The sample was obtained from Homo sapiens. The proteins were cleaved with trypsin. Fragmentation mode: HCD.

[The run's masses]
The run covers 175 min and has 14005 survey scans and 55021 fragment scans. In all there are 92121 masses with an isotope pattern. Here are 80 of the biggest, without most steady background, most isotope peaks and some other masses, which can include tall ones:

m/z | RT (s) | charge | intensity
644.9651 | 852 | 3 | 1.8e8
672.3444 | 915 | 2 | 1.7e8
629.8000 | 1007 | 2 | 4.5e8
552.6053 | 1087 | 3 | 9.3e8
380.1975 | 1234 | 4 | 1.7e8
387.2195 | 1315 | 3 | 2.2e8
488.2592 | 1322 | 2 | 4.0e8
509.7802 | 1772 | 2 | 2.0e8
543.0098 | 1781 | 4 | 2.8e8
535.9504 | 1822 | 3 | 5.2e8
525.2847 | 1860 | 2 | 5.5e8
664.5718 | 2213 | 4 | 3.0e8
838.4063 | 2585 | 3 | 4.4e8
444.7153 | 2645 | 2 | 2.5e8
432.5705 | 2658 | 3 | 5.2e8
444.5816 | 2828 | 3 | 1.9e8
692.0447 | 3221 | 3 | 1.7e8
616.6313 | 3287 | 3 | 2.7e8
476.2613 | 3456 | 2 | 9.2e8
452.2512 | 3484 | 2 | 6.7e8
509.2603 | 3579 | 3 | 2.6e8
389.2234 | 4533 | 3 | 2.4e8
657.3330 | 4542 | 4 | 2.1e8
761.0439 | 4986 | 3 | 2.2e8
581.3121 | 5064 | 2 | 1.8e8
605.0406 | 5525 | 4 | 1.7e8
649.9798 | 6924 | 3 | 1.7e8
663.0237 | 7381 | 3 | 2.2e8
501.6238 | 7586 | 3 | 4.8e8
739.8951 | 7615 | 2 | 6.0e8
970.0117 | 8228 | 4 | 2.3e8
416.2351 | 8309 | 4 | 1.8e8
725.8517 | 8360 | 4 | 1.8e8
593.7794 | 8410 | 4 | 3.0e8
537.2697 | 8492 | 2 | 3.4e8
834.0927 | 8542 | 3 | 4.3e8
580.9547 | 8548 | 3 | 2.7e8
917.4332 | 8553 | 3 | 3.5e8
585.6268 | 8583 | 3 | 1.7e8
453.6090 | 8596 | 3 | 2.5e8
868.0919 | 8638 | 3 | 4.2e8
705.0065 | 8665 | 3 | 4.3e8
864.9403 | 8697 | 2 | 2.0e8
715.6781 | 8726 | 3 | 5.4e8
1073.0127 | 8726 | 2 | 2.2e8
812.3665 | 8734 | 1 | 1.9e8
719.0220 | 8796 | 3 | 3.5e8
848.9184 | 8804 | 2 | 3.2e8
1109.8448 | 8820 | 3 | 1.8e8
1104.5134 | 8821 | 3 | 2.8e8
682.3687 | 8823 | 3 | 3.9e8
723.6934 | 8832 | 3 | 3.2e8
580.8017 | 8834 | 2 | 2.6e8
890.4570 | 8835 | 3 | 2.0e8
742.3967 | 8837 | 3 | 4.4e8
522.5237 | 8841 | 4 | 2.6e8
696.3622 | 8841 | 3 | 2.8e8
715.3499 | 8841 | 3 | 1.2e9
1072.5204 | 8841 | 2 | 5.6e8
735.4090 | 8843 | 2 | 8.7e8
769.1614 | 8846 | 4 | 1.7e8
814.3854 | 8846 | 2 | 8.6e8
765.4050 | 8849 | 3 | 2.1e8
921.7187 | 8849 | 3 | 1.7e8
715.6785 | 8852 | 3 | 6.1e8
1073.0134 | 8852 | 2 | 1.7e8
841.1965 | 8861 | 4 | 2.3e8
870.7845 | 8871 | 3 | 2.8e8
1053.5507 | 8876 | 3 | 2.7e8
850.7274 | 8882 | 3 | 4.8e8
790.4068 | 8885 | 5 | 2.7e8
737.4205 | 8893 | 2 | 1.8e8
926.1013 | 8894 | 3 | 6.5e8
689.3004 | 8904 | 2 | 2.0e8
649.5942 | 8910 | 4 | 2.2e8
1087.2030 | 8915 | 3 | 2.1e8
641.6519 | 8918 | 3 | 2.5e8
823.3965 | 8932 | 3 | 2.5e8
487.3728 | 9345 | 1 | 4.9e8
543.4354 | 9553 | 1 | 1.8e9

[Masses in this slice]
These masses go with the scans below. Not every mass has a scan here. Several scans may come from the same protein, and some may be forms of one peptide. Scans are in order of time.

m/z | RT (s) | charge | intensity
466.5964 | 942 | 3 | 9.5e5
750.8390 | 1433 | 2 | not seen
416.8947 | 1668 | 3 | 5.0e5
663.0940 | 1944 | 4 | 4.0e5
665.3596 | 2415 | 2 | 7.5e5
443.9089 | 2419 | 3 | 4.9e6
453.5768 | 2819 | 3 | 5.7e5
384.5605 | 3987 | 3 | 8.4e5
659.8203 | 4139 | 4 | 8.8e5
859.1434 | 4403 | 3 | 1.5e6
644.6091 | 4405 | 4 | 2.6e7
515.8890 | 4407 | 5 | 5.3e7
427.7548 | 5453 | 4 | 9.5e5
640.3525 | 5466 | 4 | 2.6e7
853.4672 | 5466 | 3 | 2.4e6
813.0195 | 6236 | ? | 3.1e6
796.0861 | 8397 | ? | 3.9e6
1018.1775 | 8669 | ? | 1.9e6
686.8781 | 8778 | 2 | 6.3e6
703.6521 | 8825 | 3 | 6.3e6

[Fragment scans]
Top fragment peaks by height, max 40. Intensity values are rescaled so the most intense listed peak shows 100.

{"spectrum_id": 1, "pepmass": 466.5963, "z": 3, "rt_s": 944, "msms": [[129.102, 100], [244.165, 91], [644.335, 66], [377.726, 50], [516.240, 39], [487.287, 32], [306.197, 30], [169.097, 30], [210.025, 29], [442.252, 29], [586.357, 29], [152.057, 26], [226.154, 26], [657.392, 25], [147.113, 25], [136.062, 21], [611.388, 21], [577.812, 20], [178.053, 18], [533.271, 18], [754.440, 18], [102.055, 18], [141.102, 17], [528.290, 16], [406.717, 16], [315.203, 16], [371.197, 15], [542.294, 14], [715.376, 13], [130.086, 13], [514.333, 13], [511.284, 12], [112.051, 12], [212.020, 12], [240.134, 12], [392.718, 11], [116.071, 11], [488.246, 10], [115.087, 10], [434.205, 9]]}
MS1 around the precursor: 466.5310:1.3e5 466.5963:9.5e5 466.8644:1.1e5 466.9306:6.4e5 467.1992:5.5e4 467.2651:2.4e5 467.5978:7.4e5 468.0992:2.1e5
Peptide: TREEKPAVTAAPK
P(correct): 99%
From: Alpha-crystallin B chain (CRYAB, P02511)
Ion assignments: y1-H2O 129.10, y2 244.17, b5 644.34, y8++ 377.73, b4 516.24, y5 487.29, internal PA 169.10, y6 586.36, y2-H2O 226.15, y7 657.39, y1 147.11, b11++ 577.81, y8 754.44, imm(E) 102.06, internal PA-CO 141.10, b7++ 406.72, y3 315.20, b6++ 371.20, b10++ 542.29, y1-NH3 130.09, internal PAVTAA 511.28, internal AAP 240.13, a4 488.25

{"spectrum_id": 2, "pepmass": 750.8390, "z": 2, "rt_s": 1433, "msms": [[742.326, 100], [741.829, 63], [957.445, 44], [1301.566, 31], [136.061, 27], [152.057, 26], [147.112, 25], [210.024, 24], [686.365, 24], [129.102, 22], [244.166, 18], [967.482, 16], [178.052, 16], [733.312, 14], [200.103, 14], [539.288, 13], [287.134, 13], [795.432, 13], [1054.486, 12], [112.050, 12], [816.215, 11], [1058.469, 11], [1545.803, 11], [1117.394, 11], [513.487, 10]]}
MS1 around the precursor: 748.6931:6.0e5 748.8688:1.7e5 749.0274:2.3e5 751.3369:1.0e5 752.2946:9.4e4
Peptide: QASC(cam)SGDEYRSLK
P(correct): 90%
From: Phosphoacetylglucosamine mutase (PGM3, O95394)
Ion assignments: precursor-NH3++ 742.33, precursor-H2O++ 741.83, y11 1301.57, y1 147.11, y1-H2O 129.10, y8 967.48, b2 200.10, b3 287.13, y6 795.43

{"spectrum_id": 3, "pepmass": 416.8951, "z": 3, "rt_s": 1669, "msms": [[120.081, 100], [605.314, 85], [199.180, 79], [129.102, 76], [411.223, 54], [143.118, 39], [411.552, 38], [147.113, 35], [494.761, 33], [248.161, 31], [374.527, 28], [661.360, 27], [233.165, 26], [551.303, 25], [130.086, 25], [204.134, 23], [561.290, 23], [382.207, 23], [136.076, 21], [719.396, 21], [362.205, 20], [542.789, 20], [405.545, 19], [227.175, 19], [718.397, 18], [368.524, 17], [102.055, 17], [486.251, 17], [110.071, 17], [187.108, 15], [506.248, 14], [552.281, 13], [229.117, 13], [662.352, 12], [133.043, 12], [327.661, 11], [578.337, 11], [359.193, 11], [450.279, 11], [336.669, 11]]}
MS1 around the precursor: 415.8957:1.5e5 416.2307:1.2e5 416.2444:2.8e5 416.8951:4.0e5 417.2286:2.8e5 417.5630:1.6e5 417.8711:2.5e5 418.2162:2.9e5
Peptide: FIRVQNEGTGK
P(correct): 99%
From: Forkhead box protein O1 (FOXO1, Q12778) (or a close relative)
Ion assignments: imm(F) 120.08, y1-H2O 129.10, precursor-NH3+++ 411.22, y1 147.11, y9++ 494.76, a2 233.17, y10++ 551.30, y1-NH3 130.09, y2 204.13, y4 362.21, imm(E) 102.06, y9-NH3++ 486.25, y2-NH3 187.11

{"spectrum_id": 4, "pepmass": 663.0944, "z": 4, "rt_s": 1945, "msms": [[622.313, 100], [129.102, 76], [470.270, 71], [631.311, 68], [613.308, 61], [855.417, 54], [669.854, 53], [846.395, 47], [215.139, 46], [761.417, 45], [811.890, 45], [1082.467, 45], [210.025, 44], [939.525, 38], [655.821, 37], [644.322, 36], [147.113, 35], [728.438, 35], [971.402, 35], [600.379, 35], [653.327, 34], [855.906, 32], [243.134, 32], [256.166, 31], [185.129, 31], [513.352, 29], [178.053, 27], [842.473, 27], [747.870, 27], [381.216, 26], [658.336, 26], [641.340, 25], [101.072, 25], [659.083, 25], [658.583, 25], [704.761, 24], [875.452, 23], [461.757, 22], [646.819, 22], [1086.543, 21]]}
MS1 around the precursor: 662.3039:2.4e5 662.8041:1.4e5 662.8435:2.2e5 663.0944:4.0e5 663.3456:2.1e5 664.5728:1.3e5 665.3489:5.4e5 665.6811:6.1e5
Peptide: TTTRQLSSPNHSPSQSPNQSPRIK via the M+1 peak
P(correct): 90%
From: Formin-2 (FMN2, Q9NZ56)
Ion assignments: y1-H2O 129.10, y8++ 470.27, b16++ 855.42, y12++ 669.85, b16-H2O++ 846.40, b15++ 811.89, y8 939.53, b12++ 655.82, y1 147.11, y6 728.44, y5 600.38, y4 513.35, y7 842.47, b14++ 747.87, precursor-H2O++++ 658.34, imm(Q) 101.07, precursor-NH3++++ 658.58, b8 875.45, y8-NH3++ 461.76, b12-H2O++ 646.82, b10 1086.54

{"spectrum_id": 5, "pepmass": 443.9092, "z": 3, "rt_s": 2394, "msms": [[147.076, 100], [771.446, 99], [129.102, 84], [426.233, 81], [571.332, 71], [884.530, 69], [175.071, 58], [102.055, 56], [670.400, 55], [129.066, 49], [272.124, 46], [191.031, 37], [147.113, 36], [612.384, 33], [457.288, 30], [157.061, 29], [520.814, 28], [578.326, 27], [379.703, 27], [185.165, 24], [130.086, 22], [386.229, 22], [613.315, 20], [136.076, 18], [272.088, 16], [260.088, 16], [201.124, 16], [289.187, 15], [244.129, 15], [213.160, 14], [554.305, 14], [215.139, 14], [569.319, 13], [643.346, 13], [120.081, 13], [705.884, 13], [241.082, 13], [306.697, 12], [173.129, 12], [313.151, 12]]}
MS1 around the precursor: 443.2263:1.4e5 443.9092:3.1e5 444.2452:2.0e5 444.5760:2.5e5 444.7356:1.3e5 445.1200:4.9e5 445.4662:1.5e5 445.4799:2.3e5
Peptide: SSDGVLTVNGPRK
P(correct): 99%
From: Alpha-crystallin B chain (CRYAB, P02511)
Ion assignments: a2 147.08, y7 771.45, y1-H2O 129.10, y5 571.33, y8 884.53, b2 175.07, y6 670.40, internal DGV 272.12, y1 147.11, y4 457.29, b2-H2O 157.06, y10++ 520.81, y11++ 578.33, internal VL-CO 185.17, y1-NH3 130.09, y7++ 386.23, b3-H2O 272.09, internal SDG 260.09, internal TV 201.12, internal VL 213.16, y5-NH3 554.31, internal LT 215.14, y11-H2O++ 569.32, internal TV-CO 173.13

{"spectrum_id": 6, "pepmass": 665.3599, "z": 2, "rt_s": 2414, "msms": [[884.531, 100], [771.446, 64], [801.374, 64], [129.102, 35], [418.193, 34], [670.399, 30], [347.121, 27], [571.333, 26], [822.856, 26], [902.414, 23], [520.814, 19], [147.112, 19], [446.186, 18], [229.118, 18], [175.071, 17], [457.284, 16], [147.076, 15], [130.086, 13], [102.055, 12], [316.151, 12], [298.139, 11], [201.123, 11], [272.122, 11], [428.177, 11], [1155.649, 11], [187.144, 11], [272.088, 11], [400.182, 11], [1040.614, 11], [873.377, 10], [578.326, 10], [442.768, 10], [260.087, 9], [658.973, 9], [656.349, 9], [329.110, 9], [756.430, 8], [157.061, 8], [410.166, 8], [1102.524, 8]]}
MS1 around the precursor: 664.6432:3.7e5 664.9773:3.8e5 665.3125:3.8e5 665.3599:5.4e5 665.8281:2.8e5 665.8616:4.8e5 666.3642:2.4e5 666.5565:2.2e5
Same neutral mass as scan 5, at another charge and at about the same time. Recurring here: that scan's y1, y4, y5, y6, y7, y8, y10++ and y11++.
Peptide: SSDGVLTVNGPRK
P(correct): 99%
From: Alpha-crystallin B chain (CRYAB, P02511)
Ion assignments: y8 884.53, y7 771.45, y1-H2O 129.10, a5 418.19, y6 670.40, b4 347.12, y5 571.33, y10++ 520.81, y1 147.11, b5 446.19, b2 175.07, y4 457.28, a2 147.08, y1-NH3 130.09, internal TV 201.12, internal DGV 272.12, b5-H2O 428.18, y11 1155.65, b3-H2O 272.09, y10 1040.61, y11++ 578.33, y8++ 442.77, internal SDG 260.09, precursor-H2O++ 656.35, b4-H2O 329.11, b2-H2O 157.06

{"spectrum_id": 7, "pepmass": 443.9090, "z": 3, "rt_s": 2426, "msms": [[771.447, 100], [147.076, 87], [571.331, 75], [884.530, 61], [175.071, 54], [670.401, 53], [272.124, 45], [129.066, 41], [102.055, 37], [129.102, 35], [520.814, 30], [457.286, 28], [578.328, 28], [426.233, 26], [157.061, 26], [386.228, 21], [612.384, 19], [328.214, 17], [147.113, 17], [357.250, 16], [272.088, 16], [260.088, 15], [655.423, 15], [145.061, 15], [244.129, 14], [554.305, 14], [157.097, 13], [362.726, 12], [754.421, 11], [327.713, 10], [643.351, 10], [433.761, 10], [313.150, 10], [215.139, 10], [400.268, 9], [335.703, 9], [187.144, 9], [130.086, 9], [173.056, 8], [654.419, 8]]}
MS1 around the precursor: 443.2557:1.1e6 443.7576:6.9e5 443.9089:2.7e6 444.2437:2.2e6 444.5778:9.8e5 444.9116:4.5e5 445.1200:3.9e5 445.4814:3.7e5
The same neutral mass as scan 6, in a different charge state and at about the same time. Shared peaks include that scan's y1, y4, y5, y6, y7, y8, y10++ and y11++.
Peptide: SSDGVLTVNGPRK
P(correct): 99%
From: Alpha-crystallin B chain (CRYAB, P02511)
Ion assignments: y7 771.45, a2 147.08, y5 571.33, y8 884.53, b2 175.07, y6 670.40, internal DGV 272.12, y1-H2O 129.10, y10++ 520.81, y4 457.29, y11++ 578.33, b2-H2O 157.06, y7++ 386.23, y1 147.11, b3-H2O 272.09, internal SDG 260.09, internal DG-CO 145.06, y5-NH3 554.31, internal GV 157.10, y7-NH3 754.42, y8-H2O++ 433.76, internal LT 215.14, y3 400.27, y6++ 335.70, internal LT-CO 187.14, y1-NH3 130.09, internal DG 173.06

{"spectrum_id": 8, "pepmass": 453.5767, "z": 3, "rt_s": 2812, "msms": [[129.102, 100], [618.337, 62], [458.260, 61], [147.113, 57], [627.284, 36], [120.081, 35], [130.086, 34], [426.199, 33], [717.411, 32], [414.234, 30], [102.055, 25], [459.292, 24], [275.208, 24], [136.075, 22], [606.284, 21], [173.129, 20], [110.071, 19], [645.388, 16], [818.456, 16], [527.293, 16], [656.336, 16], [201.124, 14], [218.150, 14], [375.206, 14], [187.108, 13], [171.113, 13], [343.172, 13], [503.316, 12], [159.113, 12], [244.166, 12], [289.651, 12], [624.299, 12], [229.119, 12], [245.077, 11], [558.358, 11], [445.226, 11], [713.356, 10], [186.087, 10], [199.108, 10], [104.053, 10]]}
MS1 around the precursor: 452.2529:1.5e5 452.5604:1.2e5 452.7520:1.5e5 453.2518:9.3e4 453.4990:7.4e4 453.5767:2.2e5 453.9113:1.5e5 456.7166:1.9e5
Peptide: QSLDPTVDEVKK
P(correct): 99%
From: Regulatory-associated protein of mTOR (RPTOR, Q8N122)
Ion assignments: y1-H2O 129.10, y5 618.34, y8++ 458.26, y1 147.11, y1-NH3 130.09, b4-H2O 426.20, y6 717.41, imm(E) 102.06, y2 275.21, y7 818.46, y4 503.32, b6-H2O 624.30

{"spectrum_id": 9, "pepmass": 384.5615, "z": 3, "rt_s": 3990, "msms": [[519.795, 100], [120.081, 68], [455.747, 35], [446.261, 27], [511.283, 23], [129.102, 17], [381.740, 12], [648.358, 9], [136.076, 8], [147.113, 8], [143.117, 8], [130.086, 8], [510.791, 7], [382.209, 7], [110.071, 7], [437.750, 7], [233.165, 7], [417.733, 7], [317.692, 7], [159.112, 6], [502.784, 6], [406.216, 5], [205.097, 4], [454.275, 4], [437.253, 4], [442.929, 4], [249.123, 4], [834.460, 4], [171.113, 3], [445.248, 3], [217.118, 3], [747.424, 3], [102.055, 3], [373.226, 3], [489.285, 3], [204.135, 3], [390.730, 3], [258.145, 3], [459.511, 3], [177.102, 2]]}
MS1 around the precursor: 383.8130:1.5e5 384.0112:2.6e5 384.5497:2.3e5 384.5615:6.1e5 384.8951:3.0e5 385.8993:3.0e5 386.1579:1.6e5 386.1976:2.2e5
Peptide: IKPRHDSGIK via the M+1 peak
P(correct): 35%
From: Formin-2 (FMN2, Q9NZ56), if the peptide is right
Ion assignments: y1-H2O 129.10, y1 147.11, y1-NH3 130.09, imm(H) 110.07, b7++ 417.73, y3++ 159.11, b9++ 502.78, b7 834.46, b6 747.42

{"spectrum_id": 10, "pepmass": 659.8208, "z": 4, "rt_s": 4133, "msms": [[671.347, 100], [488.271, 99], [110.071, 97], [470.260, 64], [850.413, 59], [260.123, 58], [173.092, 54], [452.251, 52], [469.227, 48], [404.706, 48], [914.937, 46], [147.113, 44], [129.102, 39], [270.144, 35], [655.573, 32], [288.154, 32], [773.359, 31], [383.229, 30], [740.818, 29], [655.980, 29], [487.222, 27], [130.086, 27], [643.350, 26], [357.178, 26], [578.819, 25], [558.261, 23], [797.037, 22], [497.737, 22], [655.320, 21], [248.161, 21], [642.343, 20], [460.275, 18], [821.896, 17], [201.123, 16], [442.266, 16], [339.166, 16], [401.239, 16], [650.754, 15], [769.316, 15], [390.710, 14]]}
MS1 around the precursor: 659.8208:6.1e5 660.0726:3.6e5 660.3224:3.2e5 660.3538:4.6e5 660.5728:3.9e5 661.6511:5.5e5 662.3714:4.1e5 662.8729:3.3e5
Peptide: RSAGDALHEGGGGAEDALGPRDVEATK
P(correct): 90%
From: Formin-2 (FMN2, Q9NZ56)
Ion assignments: b7 671.35, imm(H) 110.07, y18++ 850.41, internal AT 173.09, b9++ 469.23, b8++ 404.71, y19++ 914.94, y1 147.11, y1-H2O 129.10, precursor-H2O++++ iso1 655.57, b24+++ 773.36, b16++ 740.82, y20+++ 655.98, b5 487.22, y1-NH3 130.09, a7 643.35, internal GDAL 357.18, y11++ 578.82, b6 558.26, b25+++ 797.04, b10++ 497.74, precursor-H2O++++ 655.32, y2 248.16, y17++ 821.90

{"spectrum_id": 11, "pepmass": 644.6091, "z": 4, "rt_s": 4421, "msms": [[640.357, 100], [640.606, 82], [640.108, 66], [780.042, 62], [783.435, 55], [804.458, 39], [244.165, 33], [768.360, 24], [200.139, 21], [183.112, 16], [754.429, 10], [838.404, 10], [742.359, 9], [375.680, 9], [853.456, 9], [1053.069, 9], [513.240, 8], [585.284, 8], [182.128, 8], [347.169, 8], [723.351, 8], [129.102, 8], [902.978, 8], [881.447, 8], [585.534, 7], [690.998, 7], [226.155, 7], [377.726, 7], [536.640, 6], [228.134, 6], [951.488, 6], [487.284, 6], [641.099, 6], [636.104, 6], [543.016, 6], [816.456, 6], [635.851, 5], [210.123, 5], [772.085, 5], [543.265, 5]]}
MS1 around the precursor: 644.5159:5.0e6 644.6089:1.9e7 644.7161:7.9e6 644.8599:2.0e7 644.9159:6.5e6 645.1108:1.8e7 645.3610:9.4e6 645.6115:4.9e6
Compared with scan 1, the neutral mass is about 1177.64 Da heavier. Recurring here: scan 1's y2, y5 and y8++.
Peptide: QVSGPERTIPITREEKPAVTAAPK
P(correct): 90%
From: Alpha-crystallin B chain (CRYAB, P02511)
Ion assignments: b12++ 640.36, precursor-H2O++++ 640.11, y22+++ 783.44, y15++ 804.46, y2 244.17, a2 200.14, y21+++ 754.43, b8-NH3 838.40, y1-H2O 129.10, b16-NH3++ 902.98, y2-H2O 226.16, y8++ 377.73, y15+++ 536.64, b2 228.13, b9-NH3 951.49, y5 487.28, y23+++ 816.46, b2-H2O 210.12

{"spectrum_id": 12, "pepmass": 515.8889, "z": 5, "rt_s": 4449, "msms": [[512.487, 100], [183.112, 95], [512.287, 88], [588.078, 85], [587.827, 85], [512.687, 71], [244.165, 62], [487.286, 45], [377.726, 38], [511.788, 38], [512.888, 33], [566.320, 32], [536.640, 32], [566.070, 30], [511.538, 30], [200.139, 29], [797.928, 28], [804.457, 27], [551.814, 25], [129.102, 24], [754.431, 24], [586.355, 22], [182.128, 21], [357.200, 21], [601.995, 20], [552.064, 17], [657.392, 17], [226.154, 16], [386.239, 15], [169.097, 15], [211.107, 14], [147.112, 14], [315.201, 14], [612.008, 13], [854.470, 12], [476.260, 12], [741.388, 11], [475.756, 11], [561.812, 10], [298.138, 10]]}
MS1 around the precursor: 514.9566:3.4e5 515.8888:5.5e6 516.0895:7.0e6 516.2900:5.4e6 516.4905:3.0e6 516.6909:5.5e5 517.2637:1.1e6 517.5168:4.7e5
Same neutral mass as scan 11, at another charge and at about the same time. Shared peaks include that scan's y2, y5, y8++, y15++, y15+++ and y21+++.
Peptide: QVSGPERTIPITREEKPAVTAAPK
P(correct): 90%
From: Alpha-crystallin B chain (CRYAB, P02511)
Ion assignments: precursor-NH3^5 512.49, precursor-H2O^5 512.29, precursor-NH3^5 iso1 512.69, y2 244.17, y5 487.29, y8++ 377.73, precursor-NH3^5 iso2 512.89, y15+++ 536.64, a2 200.14, y15++ 804.46, y1-H2O 129.10, y21+++ 754.43, y6 586.36, y7 657.39, y2-H2O 226.15, y4 386.24, internal PA 169.10, b2-NH3 211.11, y1 147.11, y3 315.20, b9-H2O++ iso1 476.26, b9-H2O++ 475.76, y11-H2O++ 561.81, b3-NH3 298.14

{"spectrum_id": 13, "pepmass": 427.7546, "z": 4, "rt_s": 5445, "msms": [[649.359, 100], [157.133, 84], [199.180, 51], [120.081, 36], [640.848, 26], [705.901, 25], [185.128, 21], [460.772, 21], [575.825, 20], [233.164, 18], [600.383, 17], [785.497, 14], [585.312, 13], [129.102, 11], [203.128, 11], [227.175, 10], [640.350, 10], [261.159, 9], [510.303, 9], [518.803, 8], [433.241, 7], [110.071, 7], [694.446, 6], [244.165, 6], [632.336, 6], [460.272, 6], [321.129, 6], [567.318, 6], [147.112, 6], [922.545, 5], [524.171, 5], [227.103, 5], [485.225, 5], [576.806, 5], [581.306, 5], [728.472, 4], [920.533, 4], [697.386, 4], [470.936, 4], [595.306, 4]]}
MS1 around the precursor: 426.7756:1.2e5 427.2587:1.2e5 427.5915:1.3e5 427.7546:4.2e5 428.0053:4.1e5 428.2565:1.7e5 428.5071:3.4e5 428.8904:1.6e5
Peptide: AILIFNNHGKPRLSK
P(correct): 99%
From: AP-3 complex subunit sigma-1 (AP3S1, Q92572)
Ion assignments: y11++ 649.36, a2 157.13, internal IL-CO 199.18, imm(F) 120.08, y11-NH3++ 640.85, y12++ 705.90, b2 185.13, y10++ 575.83, internal IF-CO 233.16, y5 600.38, y7 785.50, y1-H2O 129.10, internal IL 227.18, y11-H2O++ 640.35, internal IF 261.16, y9++ 518.80, y11+++ 433.24, imm(H) 110.07, y1 147.11, y6 728.47, y12-NH3++ 697.39, y12+++ 470.94

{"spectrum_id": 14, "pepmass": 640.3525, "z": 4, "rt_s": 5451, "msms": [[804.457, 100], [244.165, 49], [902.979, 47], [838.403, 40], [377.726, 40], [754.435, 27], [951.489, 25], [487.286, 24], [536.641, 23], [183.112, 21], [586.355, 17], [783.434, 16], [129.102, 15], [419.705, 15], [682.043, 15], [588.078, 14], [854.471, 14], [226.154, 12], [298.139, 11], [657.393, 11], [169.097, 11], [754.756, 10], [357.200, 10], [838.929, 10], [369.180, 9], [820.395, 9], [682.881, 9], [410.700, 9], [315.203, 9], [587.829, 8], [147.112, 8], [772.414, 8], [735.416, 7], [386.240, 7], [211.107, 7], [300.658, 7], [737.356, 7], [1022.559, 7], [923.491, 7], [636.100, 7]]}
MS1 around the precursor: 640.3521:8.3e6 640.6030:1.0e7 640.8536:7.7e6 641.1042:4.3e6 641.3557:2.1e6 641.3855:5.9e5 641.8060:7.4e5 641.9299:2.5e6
Against scan 11, this peptide measures about 17.03 Da lighter. The peaks in common include that scan's y2, y5, y8++, y15++, y15+++ and y22+++. Moved by the same mass: that scan's b2 to 211.11.
Peptide: (pyro)-QVSGPERTIPITREEKPAVTAAPK
P(correct): 98%
From: Alpha-crystallin B chain (CRYAB, P02511)
Ion assignments: y15++ 804.46, y2 244.17, b16++ 902.98, b8 838.40, y8++ 377.73, b9 951.49, y5 487.29, y15+++ 536.64, a2 183.11, y6 586.36, y22+++ 783.43, y1-H2O 129.10, b8++ 419.71, y22++++ iso1 588.08, y2-H2O 226.15, b3 298.14, y7 657.39, internal PA 169.10, b15++ 838.93, b7++ 369.18, b8-H2O 820.40, b8-H2O++ 410.70, y3 315.20, y22++++ 587.83, y1 147.11, b22+++ 772.41, y20+++ 735.42, y4 386.24, b2 211.11, b7 737.36, a9 923.49, precursor-NH3++++ 636.10

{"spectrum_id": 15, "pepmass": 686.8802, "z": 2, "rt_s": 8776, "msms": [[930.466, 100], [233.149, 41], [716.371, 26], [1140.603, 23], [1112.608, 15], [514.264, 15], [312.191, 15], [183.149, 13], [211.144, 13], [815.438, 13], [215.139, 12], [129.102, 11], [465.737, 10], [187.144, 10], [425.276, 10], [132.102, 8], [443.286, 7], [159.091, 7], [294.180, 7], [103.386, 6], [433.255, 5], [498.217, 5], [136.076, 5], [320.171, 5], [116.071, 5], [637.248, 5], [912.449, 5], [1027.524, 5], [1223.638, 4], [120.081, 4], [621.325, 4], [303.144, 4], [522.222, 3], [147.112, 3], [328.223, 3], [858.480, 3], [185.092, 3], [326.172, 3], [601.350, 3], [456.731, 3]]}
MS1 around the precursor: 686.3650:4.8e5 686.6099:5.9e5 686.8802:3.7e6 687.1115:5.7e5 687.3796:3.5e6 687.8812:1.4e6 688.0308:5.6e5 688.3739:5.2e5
Peptide: YRIPADVDPLTI
P(correct): 90%
From: Alpha-crystallin B chain (CRYAB, P02511)
Ion assignments: b8 930.47, y2 233.15, b6 716.37, b10 1140.60, a10 1112.61, b9++ 514.26, internal PLT 312.19, internal IP-CO 183.15, internal IP 211.14, b7 815.44, y2-H2O 215.14, b8++ 465.74, y4-H2O 425.28, y1 132.10, y4 443.29, internal PLT-H2O 294.18, b3 433.26, internal PADVD 498.22, imm(Y) 136.08, b2 320.17, b8-H2O 912.45, b9 1027.52, b11-H2O 1223.64, b11++ 621.33, b2-NH3 303.14, y3-H2O 328.22, internal DPL 326.17, b5 601.35, b8-H2O++ 456.73

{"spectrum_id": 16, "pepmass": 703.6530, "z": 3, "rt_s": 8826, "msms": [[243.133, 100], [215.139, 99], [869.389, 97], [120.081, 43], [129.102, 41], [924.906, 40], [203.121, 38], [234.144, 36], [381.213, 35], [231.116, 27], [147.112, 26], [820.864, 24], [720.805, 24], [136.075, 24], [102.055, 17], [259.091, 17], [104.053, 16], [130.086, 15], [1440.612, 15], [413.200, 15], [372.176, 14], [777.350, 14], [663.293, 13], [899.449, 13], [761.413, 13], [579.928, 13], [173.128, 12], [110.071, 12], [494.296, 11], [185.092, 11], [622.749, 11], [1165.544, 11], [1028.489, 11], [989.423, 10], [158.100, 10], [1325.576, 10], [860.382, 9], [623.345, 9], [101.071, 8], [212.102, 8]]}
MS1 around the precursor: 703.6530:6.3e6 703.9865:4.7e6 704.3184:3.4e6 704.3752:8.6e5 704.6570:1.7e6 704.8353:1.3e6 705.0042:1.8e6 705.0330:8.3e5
Peptide: IEEPSIDC(cam)HEFEELFSK
P(correct): 99%
From: Formin-2 (FMN2, Q9NZ56)
Ion assignments: b2 243.13, a2 215.14, y14++ 869.39, imm(F) 120.08, y1-H2O 129.10, y15-H2O++ 924.91, y2 234.14, y3 381.21, y1 147.11, y13++ 820.86, y11++ 720.81, imm(E) 102.06, internal EE 259.09, y1-NH3 130.09, y11 1440.61, internal PSID 413.20, b3 372.18, y12++ 777.35, y10++ 663.29, y7 899.45, y14+++ 579.93, imm(H) 110.07, y4 494.30, internal PS 185.09, y9 1165.54, y8 1028.49, y16-H2O++ 989.42, y10 1325.58, y14-H2O++ 860.38, y5 623.35

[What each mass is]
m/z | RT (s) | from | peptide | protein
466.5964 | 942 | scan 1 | TREEKPAVTAAPK | CRYAB
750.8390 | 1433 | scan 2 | QASC(cam)SGDEYRSLK | PGM3
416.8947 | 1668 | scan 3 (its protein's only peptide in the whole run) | FIRVQNEGTGK | FOXO1 (or a close relative) (rests on one peptide)
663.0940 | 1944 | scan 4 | TTTRQLSSPNHSPSQSPNQSPRIK via the M+1 peak | FMN2
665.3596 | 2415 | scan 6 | SSDGVLTVNGPRK | CRYAB
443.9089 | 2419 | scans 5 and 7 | SSDGVLTVNGPRK | CRYAB
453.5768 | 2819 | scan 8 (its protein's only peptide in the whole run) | QSLDPTVDEVKK | RPTOR (rests on one peptide)
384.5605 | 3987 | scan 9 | IKPRHDSGIK via the M+1 peak (only a guess) | FMN2, if the peptide is right
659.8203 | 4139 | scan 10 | RSAGDALHEGGGGAEDALGPRDVEATK | FMN2
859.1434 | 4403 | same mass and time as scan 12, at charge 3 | QVSGPERTIPITREEKPAVTAAPK | CRYAB
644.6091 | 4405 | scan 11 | QVSGPERTIPITREEKPAVTAAPK | CRYAB
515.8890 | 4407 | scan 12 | QVSGPERTIPITREEKPAVTAAPK | CRYAB
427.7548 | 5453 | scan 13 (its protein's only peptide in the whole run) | AILIFNNHGKPRLSK | AP3S1 (rests on one peptide)
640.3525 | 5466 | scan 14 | (pyro)-QVSGPERTIPITREEKPAVTAAPK | CRYAB
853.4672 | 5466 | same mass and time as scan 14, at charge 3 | (pyro)-QVSGPERTIPITREEKPAVTAAPK | CRYAB
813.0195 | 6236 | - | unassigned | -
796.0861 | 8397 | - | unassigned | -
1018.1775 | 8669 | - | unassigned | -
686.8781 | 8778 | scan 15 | YRIPADVDPLTI | CRYAB
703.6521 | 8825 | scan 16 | IEEPSIDC(cam)HEFEELFSK | FMN2

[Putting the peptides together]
- Scans 1, 5, 6, 7, 11, 12, 14 and 15: 4 peptides of Alpha-crystallin B chain (CRYAB, P02511). These scans cover residues 122-133 and 138-174 of its 175 residues.
- Scans 4, 10 and 16: 3 peptides of Formin-2 (FMN2, Q9NZ56). These scans cover residues 10-36, 421-444 and 1318-1334 of its 1722 residues. Scan 9 may belong here too.